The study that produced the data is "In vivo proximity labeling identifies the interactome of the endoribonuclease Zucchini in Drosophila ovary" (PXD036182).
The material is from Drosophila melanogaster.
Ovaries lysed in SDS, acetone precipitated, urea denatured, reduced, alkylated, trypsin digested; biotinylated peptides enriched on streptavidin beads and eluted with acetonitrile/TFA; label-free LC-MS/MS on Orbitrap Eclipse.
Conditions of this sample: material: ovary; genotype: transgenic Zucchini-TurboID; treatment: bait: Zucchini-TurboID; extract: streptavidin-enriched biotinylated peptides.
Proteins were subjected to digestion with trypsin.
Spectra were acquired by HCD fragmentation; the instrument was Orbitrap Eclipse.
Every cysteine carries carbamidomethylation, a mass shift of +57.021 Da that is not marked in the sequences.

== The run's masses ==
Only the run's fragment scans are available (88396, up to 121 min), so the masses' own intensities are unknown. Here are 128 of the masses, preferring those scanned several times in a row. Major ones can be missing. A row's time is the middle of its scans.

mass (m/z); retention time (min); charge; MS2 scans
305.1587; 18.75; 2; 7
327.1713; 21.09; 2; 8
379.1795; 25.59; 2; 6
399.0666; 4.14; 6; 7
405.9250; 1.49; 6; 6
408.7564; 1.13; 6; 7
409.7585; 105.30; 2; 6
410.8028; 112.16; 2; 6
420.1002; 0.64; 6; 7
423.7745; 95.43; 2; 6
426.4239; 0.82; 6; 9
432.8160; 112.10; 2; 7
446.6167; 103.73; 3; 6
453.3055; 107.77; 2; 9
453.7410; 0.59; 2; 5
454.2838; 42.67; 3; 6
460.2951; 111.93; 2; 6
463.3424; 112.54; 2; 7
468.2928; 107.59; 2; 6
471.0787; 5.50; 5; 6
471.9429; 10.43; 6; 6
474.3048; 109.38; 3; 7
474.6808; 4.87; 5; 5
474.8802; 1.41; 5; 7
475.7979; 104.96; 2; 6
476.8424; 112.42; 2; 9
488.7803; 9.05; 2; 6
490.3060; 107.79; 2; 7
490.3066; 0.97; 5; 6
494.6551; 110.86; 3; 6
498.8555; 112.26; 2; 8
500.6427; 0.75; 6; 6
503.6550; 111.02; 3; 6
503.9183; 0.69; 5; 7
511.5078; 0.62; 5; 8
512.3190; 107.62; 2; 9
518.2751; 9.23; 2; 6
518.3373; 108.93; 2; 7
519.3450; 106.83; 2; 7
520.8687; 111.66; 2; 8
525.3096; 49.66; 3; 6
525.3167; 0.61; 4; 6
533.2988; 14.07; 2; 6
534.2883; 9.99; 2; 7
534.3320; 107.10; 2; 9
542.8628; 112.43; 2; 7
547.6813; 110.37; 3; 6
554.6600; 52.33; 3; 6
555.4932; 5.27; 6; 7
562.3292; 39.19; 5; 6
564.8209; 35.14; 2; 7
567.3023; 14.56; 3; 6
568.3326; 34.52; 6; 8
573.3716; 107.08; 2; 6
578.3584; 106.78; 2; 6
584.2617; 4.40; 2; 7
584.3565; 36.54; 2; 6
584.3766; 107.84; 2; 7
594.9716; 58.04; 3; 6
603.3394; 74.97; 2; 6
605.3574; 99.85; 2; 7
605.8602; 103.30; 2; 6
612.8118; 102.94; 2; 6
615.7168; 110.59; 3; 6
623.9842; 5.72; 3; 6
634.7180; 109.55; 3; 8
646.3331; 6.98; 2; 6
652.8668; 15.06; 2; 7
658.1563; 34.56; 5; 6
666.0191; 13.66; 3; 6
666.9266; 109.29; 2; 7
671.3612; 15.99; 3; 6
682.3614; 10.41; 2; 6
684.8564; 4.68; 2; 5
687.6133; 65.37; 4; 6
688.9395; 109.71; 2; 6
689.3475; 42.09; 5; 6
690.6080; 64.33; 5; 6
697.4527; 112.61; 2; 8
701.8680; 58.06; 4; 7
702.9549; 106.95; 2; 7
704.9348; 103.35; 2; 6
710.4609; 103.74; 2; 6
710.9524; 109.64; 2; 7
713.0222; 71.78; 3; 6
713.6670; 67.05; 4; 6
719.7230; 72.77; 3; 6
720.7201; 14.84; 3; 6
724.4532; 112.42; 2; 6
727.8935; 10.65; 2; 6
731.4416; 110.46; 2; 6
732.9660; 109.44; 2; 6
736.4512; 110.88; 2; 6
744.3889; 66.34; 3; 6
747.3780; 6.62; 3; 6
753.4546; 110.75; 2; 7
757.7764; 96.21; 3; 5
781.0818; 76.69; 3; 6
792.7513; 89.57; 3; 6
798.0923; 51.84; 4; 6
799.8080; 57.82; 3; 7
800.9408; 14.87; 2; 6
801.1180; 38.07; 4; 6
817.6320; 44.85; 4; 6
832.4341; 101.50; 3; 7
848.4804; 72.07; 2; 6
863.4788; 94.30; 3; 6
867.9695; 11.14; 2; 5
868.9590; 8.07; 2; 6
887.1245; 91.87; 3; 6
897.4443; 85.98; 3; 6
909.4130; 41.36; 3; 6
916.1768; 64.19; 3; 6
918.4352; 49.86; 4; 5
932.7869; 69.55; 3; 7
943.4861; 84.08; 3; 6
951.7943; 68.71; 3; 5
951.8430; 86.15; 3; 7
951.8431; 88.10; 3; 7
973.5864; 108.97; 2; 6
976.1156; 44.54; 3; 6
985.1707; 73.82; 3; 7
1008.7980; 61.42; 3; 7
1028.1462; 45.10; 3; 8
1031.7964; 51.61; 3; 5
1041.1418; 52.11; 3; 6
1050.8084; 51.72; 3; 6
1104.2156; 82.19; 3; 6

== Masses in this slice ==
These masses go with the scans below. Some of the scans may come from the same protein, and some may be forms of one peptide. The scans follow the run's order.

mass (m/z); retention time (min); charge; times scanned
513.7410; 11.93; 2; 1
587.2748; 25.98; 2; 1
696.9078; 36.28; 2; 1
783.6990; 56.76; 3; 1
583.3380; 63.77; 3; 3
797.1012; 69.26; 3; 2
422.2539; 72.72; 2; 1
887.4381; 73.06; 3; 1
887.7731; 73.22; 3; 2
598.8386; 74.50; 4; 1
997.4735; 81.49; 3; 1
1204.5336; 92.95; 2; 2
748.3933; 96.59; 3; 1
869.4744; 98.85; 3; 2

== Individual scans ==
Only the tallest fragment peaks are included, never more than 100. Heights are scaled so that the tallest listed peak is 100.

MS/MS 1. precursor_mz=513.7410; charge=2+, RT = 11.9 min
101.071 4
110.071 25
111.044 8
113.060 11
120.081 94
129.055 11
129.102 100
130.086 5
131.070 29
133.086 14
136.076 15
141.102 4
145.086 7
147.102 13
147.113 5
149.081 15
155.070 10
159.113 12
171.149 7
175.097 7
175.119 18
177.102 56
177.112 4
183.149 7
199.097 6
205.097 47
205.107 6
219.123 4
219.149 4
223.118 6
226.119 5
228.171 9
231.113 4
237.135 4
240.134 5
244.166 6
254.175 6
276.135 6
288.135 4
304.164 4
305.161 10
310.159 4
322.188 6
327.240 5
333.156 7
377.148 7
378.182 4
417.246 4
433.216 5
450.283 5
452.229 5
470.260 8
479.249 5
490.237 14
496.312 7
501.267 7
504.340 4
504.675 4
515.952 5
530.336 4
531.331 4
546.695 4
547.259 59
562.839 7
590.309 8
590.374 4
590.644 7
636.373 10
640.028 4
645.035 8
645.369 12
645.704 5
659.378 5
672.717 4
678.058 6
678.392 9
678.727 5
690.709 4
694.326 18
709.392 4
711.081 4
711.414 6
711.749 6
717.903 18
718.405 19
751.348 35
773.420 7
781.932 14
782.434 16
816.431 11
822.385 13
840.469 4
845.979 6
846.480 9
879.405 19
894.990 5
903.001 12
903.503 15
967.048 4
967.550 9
Leading candidate: FGAGFGGSGGGR (prob. 99%)
Protein: DnaJ-like-2, isoform A (Droj2, Q9VFV9)
Annotation:
immonium F	120.081
y1	175.119
a2	177.102
b2	205.097
b3	276.135
a4	305.161
b4	333.156
y5	433.216
y6	490.237
y7	547.259
y8	694.326
y9	751.348
y10	822.385
y11	879.405

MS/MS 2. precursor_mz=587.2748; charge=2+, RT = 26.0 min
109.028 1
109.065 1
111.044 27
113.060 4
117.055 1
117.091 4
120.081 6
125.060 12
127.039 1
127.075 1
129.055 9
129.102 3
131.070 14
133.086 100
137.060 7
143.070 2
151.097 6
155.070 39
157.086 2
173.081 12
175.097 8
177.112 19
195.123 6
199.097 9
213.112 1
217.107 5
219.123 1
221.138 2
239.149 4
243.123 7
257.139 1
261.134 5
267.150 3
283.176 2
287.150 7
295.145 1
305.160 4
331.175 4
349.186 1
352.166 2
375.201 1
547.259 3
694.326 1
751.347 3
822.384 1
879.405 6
Compared with scan 1, this peptide measures about 147.07 Da heavier. Recurring here: that scan's y7, y8, y9, y10 and y11. Shifted by that mass: that scan's b2 to 352.166 (b3 here).
Leading candidate: FFGAGFGGSGGGR (prob. 90%)
Protein: DnaJ-like-2, isoform A (Droj2, Q9VFV9)
Annotation:
immonium F	120.081
a2	267.150
b2	295.145
b3	352.166
y7	547.259
y8	694.326
y9	751.347
y10	822.384
y11	879.405

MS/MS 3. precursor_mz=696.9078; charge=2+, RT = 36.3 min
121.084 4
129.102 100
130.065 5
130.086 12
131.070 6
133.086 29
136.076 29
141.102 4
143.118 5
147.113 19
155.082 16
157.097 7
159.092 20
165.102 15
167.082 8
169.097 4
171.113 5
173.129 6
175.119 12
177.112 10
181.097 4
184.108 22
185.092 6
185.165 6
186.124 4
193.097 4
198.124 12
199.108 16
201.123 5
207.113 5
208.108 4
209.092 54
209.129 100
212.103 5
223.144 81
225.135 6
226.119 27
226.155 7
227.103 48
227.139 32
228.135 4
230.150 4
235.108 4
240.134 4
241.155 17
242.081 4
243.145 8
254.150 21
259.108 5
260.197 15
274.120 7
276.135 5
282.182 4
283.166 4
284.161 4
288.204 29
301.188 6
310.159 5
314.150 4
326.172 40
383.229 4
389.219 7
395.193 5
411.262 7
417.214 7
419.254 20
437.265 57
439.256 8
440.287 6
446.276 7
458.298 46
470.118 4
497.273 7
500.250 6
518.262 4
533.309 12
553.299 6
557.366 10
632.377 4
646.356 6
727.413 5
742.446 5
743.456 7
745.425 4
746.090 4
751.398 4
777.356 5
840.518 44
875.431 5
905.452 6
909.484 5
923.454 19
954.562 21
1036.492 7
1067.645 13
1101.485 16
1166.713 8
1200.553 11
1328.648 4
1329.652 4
Leading candidate: PEVINPSVVPTLK (prob. 99%)
Protein: DnaJ-like-2, isoform A (Droj2, Q9VFV9)
Annotation:
y1-H2O	129.102
y1-NH3	130.086
y1	147.113
a2	199.108
b2-H2O	209.092
b2	227.103
y2	260.197
internal PSV	284.161
b3	326.172
internal PSVV	383.229
a4	411.262
b4	439.256
y4-H2O	440.287
y4	458.298
b5	553.299
y5	557.366
y8	840.518
y9	954.562
y10	1067.645
y11	1166.713

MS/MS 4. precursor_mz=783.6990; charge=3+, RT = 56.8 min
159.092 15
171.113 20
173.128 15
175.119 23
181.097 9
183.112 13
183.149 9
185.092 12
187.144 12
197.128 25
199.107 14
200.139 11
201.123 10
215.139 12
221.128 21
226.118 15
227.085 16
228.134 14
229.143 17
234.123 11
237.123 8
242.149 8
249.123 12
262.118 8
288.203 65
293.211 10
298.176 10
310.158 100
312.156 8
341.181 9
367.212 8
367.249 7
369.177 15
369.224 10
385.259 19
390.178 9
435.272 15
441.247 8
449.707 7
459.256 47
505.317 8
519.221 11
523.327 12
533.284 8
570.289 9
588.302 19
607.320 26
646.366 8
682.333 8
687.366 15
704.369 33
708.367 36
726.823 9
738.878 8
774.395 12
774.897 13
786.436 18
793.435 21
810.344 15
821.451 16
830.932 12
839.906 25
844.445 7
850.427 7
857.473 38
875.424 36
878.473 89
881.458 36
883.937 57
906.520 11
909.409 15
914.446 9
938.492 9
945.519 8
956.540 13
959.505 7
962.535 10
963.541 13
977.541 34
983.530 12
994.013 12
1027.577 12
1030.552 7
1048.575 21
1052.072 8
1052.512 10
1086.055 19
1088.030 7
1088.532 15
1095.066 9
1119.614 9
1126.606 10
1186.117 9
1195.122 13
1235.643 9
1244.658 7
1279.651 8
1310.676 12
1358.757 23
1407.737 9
Leading candidate: NFQEYQVCCAAVGLTGDIFR via the M+1 peak (prob. 99%)
Protein: Importin subunit beta (Fs(2)Ket, O18388)
Annotation:
y1	175.119
internal AVG	228.134
a2	234.123
internal AAV	242.149
b2	262.118
b3	390.178
y3	435.272
b4	519.221
y5	607.320
y6	708.367
b6	810.344
y7	821.451
y8	878.473
b7	909.409
y9	977.541
y10	1048.575
y11	1119.614
y12	1279.651

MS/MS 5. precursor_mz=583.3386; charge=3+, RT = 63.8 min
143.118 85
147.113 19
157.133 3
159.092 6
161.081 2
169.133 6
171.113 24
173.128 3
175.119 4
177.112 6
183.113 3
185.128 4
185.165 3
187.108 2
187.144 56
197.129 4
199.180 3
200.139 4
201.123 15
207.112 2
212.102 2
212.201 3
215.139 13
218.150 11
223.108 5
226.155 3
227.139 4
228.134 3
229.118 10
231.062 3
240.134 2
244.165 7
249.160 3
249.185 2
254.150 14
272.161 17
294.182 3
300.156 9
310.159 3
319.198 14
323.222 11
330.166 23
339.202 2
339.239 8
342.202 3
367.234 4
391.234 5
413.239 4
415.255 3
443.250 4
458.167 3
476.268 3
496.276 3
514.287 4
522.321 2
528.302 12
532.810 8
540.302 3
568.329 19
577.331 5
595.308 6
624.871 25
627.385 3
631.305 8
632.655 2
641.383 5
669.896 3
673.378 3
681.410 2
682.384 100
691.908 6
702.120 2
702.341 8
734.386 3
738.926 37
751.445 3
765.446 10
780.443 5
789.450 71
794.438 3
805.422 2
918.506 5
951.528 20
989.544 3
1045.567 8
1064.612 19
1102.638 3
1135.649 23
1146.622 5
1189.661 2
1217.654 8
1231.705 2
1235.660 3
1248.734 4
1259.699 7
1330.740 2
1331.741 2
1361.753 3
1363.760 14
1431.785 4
Leading candidate: no peptide assigned

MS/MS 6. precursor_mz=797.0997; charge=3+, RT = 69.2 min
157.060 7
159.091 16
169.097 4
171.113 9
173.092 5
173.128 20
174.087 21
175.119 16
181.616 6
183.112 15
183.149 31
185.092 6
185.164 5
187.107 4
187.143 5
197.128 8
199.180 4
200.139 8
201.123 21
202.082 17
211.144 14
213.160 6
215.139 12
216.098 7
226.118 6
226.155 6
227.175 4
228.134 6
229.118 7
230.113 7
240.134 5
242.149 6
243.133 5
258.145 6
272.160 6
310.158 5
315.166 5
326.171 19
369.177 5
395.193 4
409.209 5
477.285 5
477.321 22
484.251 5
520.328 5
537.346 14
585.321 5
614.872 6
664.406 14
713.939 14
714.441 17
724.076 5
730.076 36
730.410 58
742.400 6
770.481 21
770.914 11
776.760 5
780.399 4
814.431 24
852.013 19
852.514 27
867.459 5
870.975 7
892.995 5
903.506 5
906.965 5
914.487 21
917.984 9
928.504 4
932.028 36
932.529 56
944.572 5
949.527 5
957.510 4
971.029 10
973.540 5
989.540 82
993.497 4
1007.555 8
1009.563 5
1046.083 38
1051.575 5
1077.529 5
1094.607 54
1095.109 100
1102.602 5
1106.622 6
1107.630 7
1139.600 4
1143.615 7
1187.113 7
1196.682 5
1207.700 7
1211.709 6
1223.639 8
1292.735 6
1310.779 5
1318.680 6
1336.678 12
Leading candidate: NSPLDCYLVVQRTTLVILER (prob. 99%)
Protein: Importin subunit beta (Fs(2)Ket, O18388)
Annotation:
a2	174.087
y1	175.119
b2	202.082
internal PLD	326.171
b4-NH3	395.193
y10++	614.872
y11++	664.406
y12++	713.939
y12++ isotope	714.441
y18+++	730.076
y18+++ isotope	730.410
y13++	770.481
y14++	852.013
y14++ isotope	852.514
y15++	932.028
y15++ isotope	932.529
y8	944.572
y16++	989.540
y17++	1046.083
y18++	1094.607
y18++ isotope	1095.109
y10-NH3	1211.709
y11-NH3	1310.779

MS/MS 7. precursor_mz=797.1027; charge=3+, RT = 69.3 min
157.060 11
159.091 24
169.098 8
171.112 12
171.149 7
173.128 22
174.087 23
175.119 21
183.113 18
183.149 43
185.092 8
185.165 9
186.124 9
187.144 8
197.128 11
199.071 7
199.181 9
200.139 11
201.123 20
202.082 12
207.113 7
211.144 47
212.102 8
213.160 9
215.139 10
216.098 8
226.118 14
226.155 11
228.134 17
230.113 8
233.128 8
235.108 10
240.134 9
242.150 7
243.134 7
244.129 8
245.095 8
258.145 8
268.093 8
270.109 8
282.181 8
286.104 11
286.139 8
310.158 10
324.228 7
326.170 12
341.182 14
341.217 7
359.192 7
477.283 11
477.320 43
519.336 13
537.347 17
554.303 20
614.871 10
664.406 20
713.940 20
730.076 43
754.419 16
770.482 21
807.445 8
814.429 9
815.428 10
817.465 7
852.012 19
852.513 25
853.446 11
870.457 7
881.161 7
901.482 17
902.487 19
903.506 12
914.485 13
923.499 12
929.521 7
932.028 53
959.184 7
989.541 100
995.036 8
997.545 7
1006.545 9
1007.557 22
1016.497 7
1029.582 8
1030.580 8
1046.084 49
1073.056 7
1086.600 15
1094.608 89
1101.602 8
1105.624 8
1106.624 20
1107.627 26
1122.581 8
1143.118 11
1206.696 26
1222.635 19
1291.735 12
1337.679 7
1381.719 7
Same precursor as scan 6 and at about the same time. The peaks in common include that scan's y12++, y13++, y14++, y15++, y16++, y17++, y18++ and y18+++.
Leading candidate: NSPLDCYLVVQRTTLVILER (prob. 99%)
Protein: Importin subunit beta (Fs(2)Ket, O18388)
Annotation:
a2	174.087
y1	175.119
b2	202.082
internal PLD	326.170
y10++	614.871
y11++	664.406
y12++	713.940
y18+++	730.076
y13++	770.482
y14++	852.012
y14++ isotope	852.513
y15++	932.028
y16++	989.541
y17++	1046.084
y18++	1094.608

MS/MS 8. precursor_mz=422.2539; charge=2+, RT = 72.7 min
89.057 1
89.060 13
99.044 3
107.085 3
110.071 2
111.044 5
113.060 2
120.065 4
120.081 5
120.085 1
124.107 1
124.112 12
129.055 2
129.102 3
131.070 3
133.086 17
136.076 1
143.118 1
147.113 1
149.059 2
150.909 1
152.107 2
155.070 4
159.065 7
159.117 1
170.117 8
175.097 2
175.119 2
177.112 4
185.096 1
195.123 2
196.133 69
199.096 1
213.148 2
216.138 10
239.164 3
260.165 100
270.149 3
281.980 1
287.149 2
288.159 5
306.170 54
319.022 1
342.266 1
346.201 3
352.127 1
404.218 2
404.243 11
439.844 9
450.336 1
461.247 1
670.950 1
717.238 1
Leading candidate: unknown

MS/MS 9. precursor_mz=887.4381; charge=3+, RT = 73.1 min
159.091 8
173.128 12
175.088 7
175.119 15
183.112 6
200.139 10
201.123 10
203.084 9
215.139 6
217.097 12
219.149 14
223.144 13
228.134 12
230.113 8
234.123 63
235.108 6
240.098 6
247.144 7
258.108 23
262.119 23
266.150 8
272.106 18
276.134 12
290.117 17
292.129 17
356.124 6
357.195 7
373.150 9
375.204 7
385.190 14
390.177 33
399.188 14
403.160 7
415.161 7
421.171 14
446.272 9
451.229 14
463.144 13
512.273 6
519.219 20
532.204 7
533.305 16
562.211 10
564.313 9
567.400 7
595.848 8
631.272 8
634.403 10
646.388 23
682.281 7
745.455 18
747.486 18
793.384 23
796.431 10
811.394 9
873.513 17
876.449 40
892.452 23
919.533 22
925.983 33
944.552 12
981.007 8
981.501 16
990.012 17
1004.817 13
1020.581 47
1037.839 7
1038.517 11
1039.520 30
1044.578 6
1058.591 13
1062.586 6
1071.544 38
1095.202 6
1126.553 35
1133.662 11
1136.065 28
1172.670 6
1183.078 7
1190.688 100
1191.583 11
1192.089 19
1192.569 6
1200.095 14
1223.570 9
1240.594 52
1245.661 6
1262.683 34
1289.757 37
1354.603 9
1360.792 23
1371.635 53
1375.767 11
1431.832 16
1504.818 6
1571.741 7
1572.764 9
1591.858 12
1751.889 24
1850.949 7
Leading candidate: NFQEYQVCCAAVGLTGDIFRALK (prob. 99%)
Protein: Importin subunit beta (Fs(2)Ket, O18388)
Annotation:
internal QV-CO	200.139
internal LT	215.139
internal QV	228.134
internal QE-CO	230.113
a2	234.123
internal QE-H2O	240.098
internal QE	258.108
b2	262.119
internal FQ	276.134
internal YQ	292.129
b3-NH3	373.150
b3	390.177
internal QEY-H2O	403.160
internal QEY	421.171
internal CCAA	463.144
b4	519.219
y11++	595.848
y5	634.403
b5	682.281
y6	747.486
y15++	796.431
y16++	876.449
y8	919.533
y17++	925.983
y18-H2O++	981.007
y18-NH3++	981.501
y18++	990.012
y9	1020.581
y19++	1071.544
y10	1133.662
y20++	1136.065
y11-H2O	1172.670
y11	1190.688
y21-NH3++	1191.583
y21-NH3++ isotope	1192.089
y21++	1200.095
y12	1289.757
y13	1360.792
y14	1431.832
y15	1591.858
y16	1751.889
y17	1850.949
Another precursor seems to contribute: AMSIMNSFVNDIFER (2+), giving y1 175.119, b2 203.084, b3 290.117, y3 451.229, y4 564.313, y6 793.384, y7 892.452, y8 1039.520, y9 1126.553, y10 1240.594, y11 1371.635, y13 1571.741

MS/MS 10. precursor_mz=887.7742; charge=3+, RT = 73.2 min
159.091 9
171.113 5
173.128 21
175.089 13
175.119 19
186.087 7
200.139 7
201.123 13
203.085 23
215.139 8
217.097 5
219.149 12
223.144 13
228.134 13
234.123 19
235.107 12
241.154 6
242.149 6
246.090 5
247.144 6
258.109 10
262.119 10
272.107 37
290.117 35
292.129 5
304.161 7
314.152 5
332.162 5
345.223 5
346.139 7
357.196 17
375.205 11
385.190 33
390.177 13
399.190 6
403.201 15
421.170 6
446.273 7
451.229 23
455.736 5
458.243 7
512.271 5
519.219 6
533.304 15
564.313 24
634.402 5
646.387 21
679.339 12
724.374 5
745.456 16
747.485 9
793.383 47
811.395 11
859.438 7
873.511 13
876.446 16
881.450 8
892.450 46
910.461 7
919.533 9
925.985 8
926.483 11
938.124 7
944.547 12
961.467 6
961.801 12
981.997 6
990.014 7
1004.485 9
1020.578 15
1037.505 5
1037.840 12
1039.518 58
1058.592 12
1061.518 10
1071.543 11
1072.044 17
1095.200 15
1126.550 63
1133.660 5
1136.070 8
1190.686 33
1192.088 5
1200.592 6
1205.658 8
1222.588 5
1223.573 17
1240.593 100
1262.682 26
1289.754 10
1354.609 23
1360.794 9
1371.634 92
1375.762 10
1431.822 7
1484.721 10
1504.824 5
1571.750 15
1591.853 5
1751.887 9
Leading candidate: NFQEYQVCCAAVGLTGDIFRALK via the M+1 peak (prob. 90%)
Protein: Importin subunit beta (Fs(2)Ket, O18388)
Annotation:
a2	234.123
b2	262.119
b3	390.177
b4	519.219
y5	634.402
y6	747.485
y16++	876.446
y8	919.533
y17++	925.985
y17++ isotope	926.483
y18++	990.014
y9	1020.578
y19++	1071.543
y19++ isotope	1072.044
y10	1133.660
y20++	1136.070
y11	1190.686
y12	1289.754
y13	1360.794
y14	1431.822
y15	1591.853
y16	1751.887

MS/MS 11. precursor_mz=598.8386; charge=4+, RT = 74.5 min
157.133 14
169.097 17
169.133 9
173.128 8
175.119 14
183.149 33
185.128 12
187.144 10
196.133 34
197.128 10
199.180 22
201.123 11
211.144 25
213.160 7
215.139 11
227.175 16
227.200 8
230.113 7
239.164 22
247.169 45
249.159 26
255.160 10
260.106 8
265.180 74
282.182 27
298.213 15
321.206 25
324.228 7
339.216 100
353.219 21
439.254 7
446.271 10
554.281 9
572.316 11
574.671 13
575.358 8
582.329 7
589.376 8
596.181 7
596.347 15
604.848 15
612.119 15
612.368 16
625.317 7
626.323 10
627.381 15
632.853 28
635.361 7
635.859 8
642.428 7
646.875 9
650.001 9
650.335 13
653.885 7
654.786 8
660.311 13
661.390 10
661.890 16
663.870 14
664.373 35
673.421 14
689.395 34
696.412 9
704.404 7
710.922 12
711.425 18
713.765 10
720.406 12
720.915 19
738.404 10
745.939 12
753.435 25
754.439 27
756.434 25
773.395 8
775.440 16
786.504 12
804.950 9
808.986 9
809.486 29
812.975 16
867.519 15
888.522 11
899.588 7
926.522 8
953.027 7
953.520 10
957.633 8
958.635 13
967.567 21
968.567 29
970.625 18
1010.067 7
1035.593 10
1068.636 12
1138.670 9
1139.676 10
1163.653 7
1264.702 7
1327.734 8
Leading candidate: LYPLLDDAIITQFLAEGKRSK via the M+1 peak (prob. 90%)
Protein: Importin subunit beta (Fs(2)Ket, O18388)
Annotation:
a2	249.159
y5	575.358
y10++	582.329
y11++	632.853
y12++	689.395
y6	704.404
y13++	745.939
y7	775.440
y8	888.522
y17++	953.027
y9	1035.593
y10	1163.653
y11	1264.702

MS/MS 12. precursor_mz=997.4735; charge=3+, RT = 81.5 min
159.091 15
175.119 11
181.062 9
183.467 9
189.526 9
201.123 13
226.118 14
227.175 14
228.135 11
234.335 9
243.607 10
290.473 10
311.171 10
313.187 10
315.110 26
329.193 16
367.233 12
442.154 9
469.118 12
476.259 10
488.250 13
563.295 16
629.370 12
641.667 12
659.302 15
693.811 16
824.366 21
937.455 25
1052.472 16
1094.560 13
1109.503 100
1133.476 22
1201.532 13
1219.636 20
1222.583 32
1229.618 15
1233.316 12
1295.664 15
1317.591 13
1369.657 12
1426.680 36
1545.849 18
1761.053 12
Leading candidate: IAQEGDVSDSM[Oxidation]LASAAGFIGDLCTSFGPR via the M+2 peak (prob. 90%)
Protein: Importin subunit beta (Fs(2)Ket, O18388)
Annotation:
y1	175.119
b3	313.187
y3	329.193
y4	476.259
y5	563.295
y7	824.366
y8	937.455
y10	1109.503
y11	1222.583
y12	1369.657
y13	1426.680

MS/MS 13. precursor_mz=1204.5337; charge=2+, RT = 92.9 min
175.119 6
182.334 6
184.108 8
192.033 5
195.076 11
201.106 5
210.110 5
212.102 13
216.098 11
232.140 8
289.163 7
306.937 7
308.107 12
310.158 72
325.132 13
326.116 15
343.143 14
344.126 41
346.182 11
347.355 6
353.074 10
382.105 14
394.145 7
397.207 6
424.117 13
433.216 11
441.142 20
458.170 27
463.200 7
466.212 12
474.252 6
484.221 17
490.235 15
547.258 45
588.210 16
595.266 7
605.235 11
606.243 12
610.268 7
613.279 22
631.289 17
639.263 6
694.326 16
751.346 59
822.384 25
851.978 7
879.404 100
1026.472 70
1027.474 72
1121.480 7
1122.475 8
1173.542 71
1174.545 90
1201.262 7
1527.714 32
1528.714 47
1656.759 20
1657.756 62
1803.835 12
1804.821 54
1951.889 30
Relative to scan 2, the neutral mass is about 1234.52 Da heavier. Shared peaks include that scan's y7, y8, y9, y10 and y11.
Leading candidate: NPMDFFEK[Biotin]FFGAGFGGSGGGR (prob. 90%)
Protein: DnaJ-like-2, isoform A (Droj2, Q9VFV9)
Annotation:
y1	175.119
a2	184.108
b2-NH3	195.076
b2	212.102
y2	232.140
y3	289.163
b3-H2O	325.132
b3-NH3	326.116
b3	343.143
internal PMD	344.126
y4	346.182
internal MDF	394.145
y5	433.216
b4-NH3	441.142
b4	458.170
internal EK[Biotin]-H2O	466.212
internal EK[Biotin]	484.221
y6	490.235
y7	547.258
b5-NH3	588.210
b5	605.235
internal FEK[Biotin]-H2O	613.279
internal FEK[Biotin]	631.289
y8	694.326
y9	751.346
y10	822.384
y11	879.404
y12	1026.472
y12 isotope	1027.474
y13	1173.542
y13 isotope	1174.545
y14	1527.714
y14 isotope	1528.714
y15	1656.759
y16	1803.835

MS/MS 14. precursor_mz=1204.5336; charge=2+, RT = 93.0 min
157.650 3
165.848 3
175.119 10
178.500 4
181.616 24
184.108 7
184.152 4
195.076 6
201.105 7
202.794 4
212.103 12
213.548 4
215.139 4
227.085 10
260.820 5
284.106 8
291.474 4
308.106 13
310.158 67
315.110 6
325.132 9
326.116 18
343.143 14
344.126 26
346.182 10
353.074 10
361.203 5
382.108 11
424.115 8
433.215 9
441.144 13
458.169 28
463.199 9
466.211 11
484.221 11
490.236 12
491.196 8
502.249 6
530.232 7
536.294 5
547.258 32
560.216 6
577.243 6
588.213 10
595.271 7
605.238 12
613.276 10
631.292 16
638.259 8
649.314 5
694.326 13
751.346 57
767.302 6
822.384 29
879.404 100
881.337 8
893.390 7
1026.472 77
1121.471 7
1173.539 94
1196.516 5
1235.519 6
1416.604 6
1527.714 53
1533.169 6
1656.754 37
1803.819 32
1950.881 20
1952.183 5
Same precursor as scan 13 and at about the same time. The peaks in common include that scan's y9, y10, y11, y12, y13, y14, y15 and y16.
Leading candidate: NPMDFFEK[Biotin]FFGAGFGGSGGGR (prob. 90%)
Protein: DnaJ-like-2, isoform A (Droj2, Q9VFV9)
Annotation:
y1	175.119
a2	184.108
b2-NH3	195.076
b2	212.103
b3-H2O	325.132
b3-NH3	326.116
b3	343.143
internal PMD	344.126
y4	346.182
y5	433.215
b4-NH3	441.144
b4	458.169
internal EK[Biotin]-H2O	466.211
internal EK[Biotin]	484.221
y6	490.236
internal PMDF	491.196
internal K[Biotin]F	502.249
y7-NH3	530.232
y7	547.258
a5	577.243
b5-NH3	588.213
b5	605.238
internal FEK[Biotin]-H2O	613.276
internal FEK[Biotin]	631.292
internal PMDFF	638.259
internal K[Biotin]FF	649.314
y8	694.326
y9	751.346
internal PMDFFE	767.302
y10	822.384
y11	879.404
y12	1026.472
y13	1173.539
b8	1235.519
y14	1527.714
y15	1656.754
y16	1803.819
y17	1950.881

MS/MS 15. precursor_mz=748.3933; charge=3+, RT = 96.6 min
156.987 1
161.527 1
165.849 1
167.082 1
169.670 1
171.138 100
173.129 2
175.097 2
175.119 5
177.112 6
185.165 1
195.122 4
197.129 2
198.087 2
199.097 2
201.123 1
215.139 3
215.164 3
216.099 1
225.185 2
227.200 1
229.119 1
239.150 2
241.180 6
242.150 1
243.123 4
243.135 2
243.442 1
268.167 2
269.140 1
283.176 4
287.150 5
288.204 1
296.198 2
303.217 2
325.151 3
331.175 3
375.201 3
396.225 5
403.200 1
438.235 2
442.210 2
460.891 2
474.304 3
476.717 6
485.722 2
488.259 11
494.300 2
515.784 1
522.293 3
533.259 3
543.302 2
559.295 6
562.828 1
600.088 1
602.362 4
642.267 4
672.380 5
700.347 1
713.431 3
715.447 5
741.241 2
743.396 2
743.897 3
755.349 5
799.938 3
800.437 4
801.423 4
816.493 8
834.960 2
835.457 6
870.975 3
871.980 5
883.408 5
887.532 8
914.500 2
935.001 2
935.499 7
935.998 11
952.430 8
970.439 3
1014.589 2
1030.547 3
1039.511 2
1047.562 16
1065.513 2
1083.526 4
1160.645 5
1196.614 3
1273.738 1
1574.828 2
Leading candidate: HQFNDLQSLLCATLQSVLR (prob. 99%)
Protein: Importin subunit beta (Fs(2)Ket, O18388)
Annotation:
y1	175.119
y2	288.204
b7++	442.210
y4	474.304
b8-H2O++	476.717
b8++	485.722
b9-H2O++	533.259
y5	602.362
b5	642.267
y12-NH3++	672.380
y6	715.447
b6	755.349
y7	816.493
b7	883.408
y8	887.532
b8-H2O	952.430
b8	970.439
y9-NH3	1030.547
y9	1047.562
b9-H2O	1065.513
b9	1083.526
y10	1160.645
b10	1196.614
y11	1273.738

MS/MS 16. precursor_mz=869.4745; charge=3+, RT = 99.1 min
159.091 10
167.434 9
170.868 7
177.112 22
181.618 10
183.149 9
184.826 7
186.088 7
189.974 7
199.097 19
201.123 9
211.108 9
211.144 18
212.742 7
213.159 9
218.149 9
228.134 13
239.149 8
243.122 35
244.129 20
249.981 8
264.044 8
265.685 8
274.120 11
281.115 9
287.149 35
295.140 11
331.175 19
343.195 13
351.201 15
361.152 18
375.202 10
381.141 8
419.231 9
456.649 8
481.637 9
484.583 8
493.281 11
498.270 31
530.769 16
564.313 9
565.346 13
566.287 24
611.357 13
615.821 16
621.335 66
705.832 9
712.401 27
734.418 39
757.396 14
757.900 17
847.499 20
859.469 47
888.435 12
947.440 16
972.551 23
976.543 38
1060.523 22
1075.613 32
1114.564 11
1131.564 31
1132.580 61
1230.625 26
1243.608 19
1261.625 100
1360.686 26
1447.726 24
Leading candidate: SGVVQEEAFLAVSTLVELLGAQFAK (prob. 99%)
Protein: Importin subunit beta (Fs(2)Ket, O18388)
Annotation:
y2-NH3	201.123
y2	218.149
b3	244.129
b4	343.195
y4	493.281
y5	564.313
y6	621.335
y7	734.418
y8	847.499
b9	947.440
y9	976.543
b10	1060.523
y10	1075.613
b11	1131.564
b12	1230.625
Another precursor seems to contribute: GSFSVECIFTLFGFK (2+), giving y3 351.201, y4 498.270, y5 611.357, y6 712.401, y7 859.469, y8 972.551, y9 1132.580, y10 1261.625, y11 1360.686, y12 1447.726

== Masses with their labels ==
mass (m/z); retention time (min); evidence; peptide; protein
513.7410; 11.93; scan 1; FGAGFGGSGGGR; Droj2
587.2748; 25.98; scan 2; FFGAGFGGSGGGR; Droj2
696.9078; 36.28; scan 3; PEVINPSVVPTLK; Droj2
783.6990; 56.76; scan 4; NFQEYQVCCAAVGLTGDIFR via the M+1 peak; Fs(2)Ket
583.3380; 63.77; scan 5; unknown; -
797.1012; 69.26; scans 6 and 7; NSPLDCYLVVQRTTLVILER; Fs(2)Ket
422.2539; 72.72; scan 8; unknown; -
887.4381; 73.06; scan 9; NFQEYQVCCAAVGLTGDIFRALK; Fs(2)Ket
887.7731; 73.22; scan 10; NFQEYQVCCAAVGLTGDIFRALK via the M+1 peak; Fs(2)Ket
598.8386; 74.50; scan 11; LYPLLDDAIITQFLAEGKRSK via the M+1 peak; Fs(2)Ket
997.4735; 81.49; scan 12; IAQEGDVSDSM[Oxidation]LASAAGFIGDLCTSFGPR via the M+2 peak; Fs(2)Ket
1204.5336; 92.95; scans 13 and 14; NPMDFFEK[Biotin]FFGAGFGGSGGGR; Droj2
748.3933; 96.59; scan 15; HQFNDLQSLLCATLQSVLR; Fs(2)Ket
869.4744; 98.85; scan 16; SGVVQEEAFLAVSTLVELLGAQFAK; Fs(2)Ket

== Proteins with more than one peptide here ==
- Scans 1, 2, 3, 13 and 14: 4 peptides of DnaJ-like-2, isoform A (Droj2, Q9VFV9). These scans cover residues 84-104 and 335-347 of its 403 residues.
- Scans 4, 6, 7, 9, 10, 11, 12, 15 and 16: 7 peptides of Importin subunit beta (Fs(2)Ket, O18388). These scans cover residues 543-562, 580-598, 627-651, 666-688 and 810-859 of its 884 residues.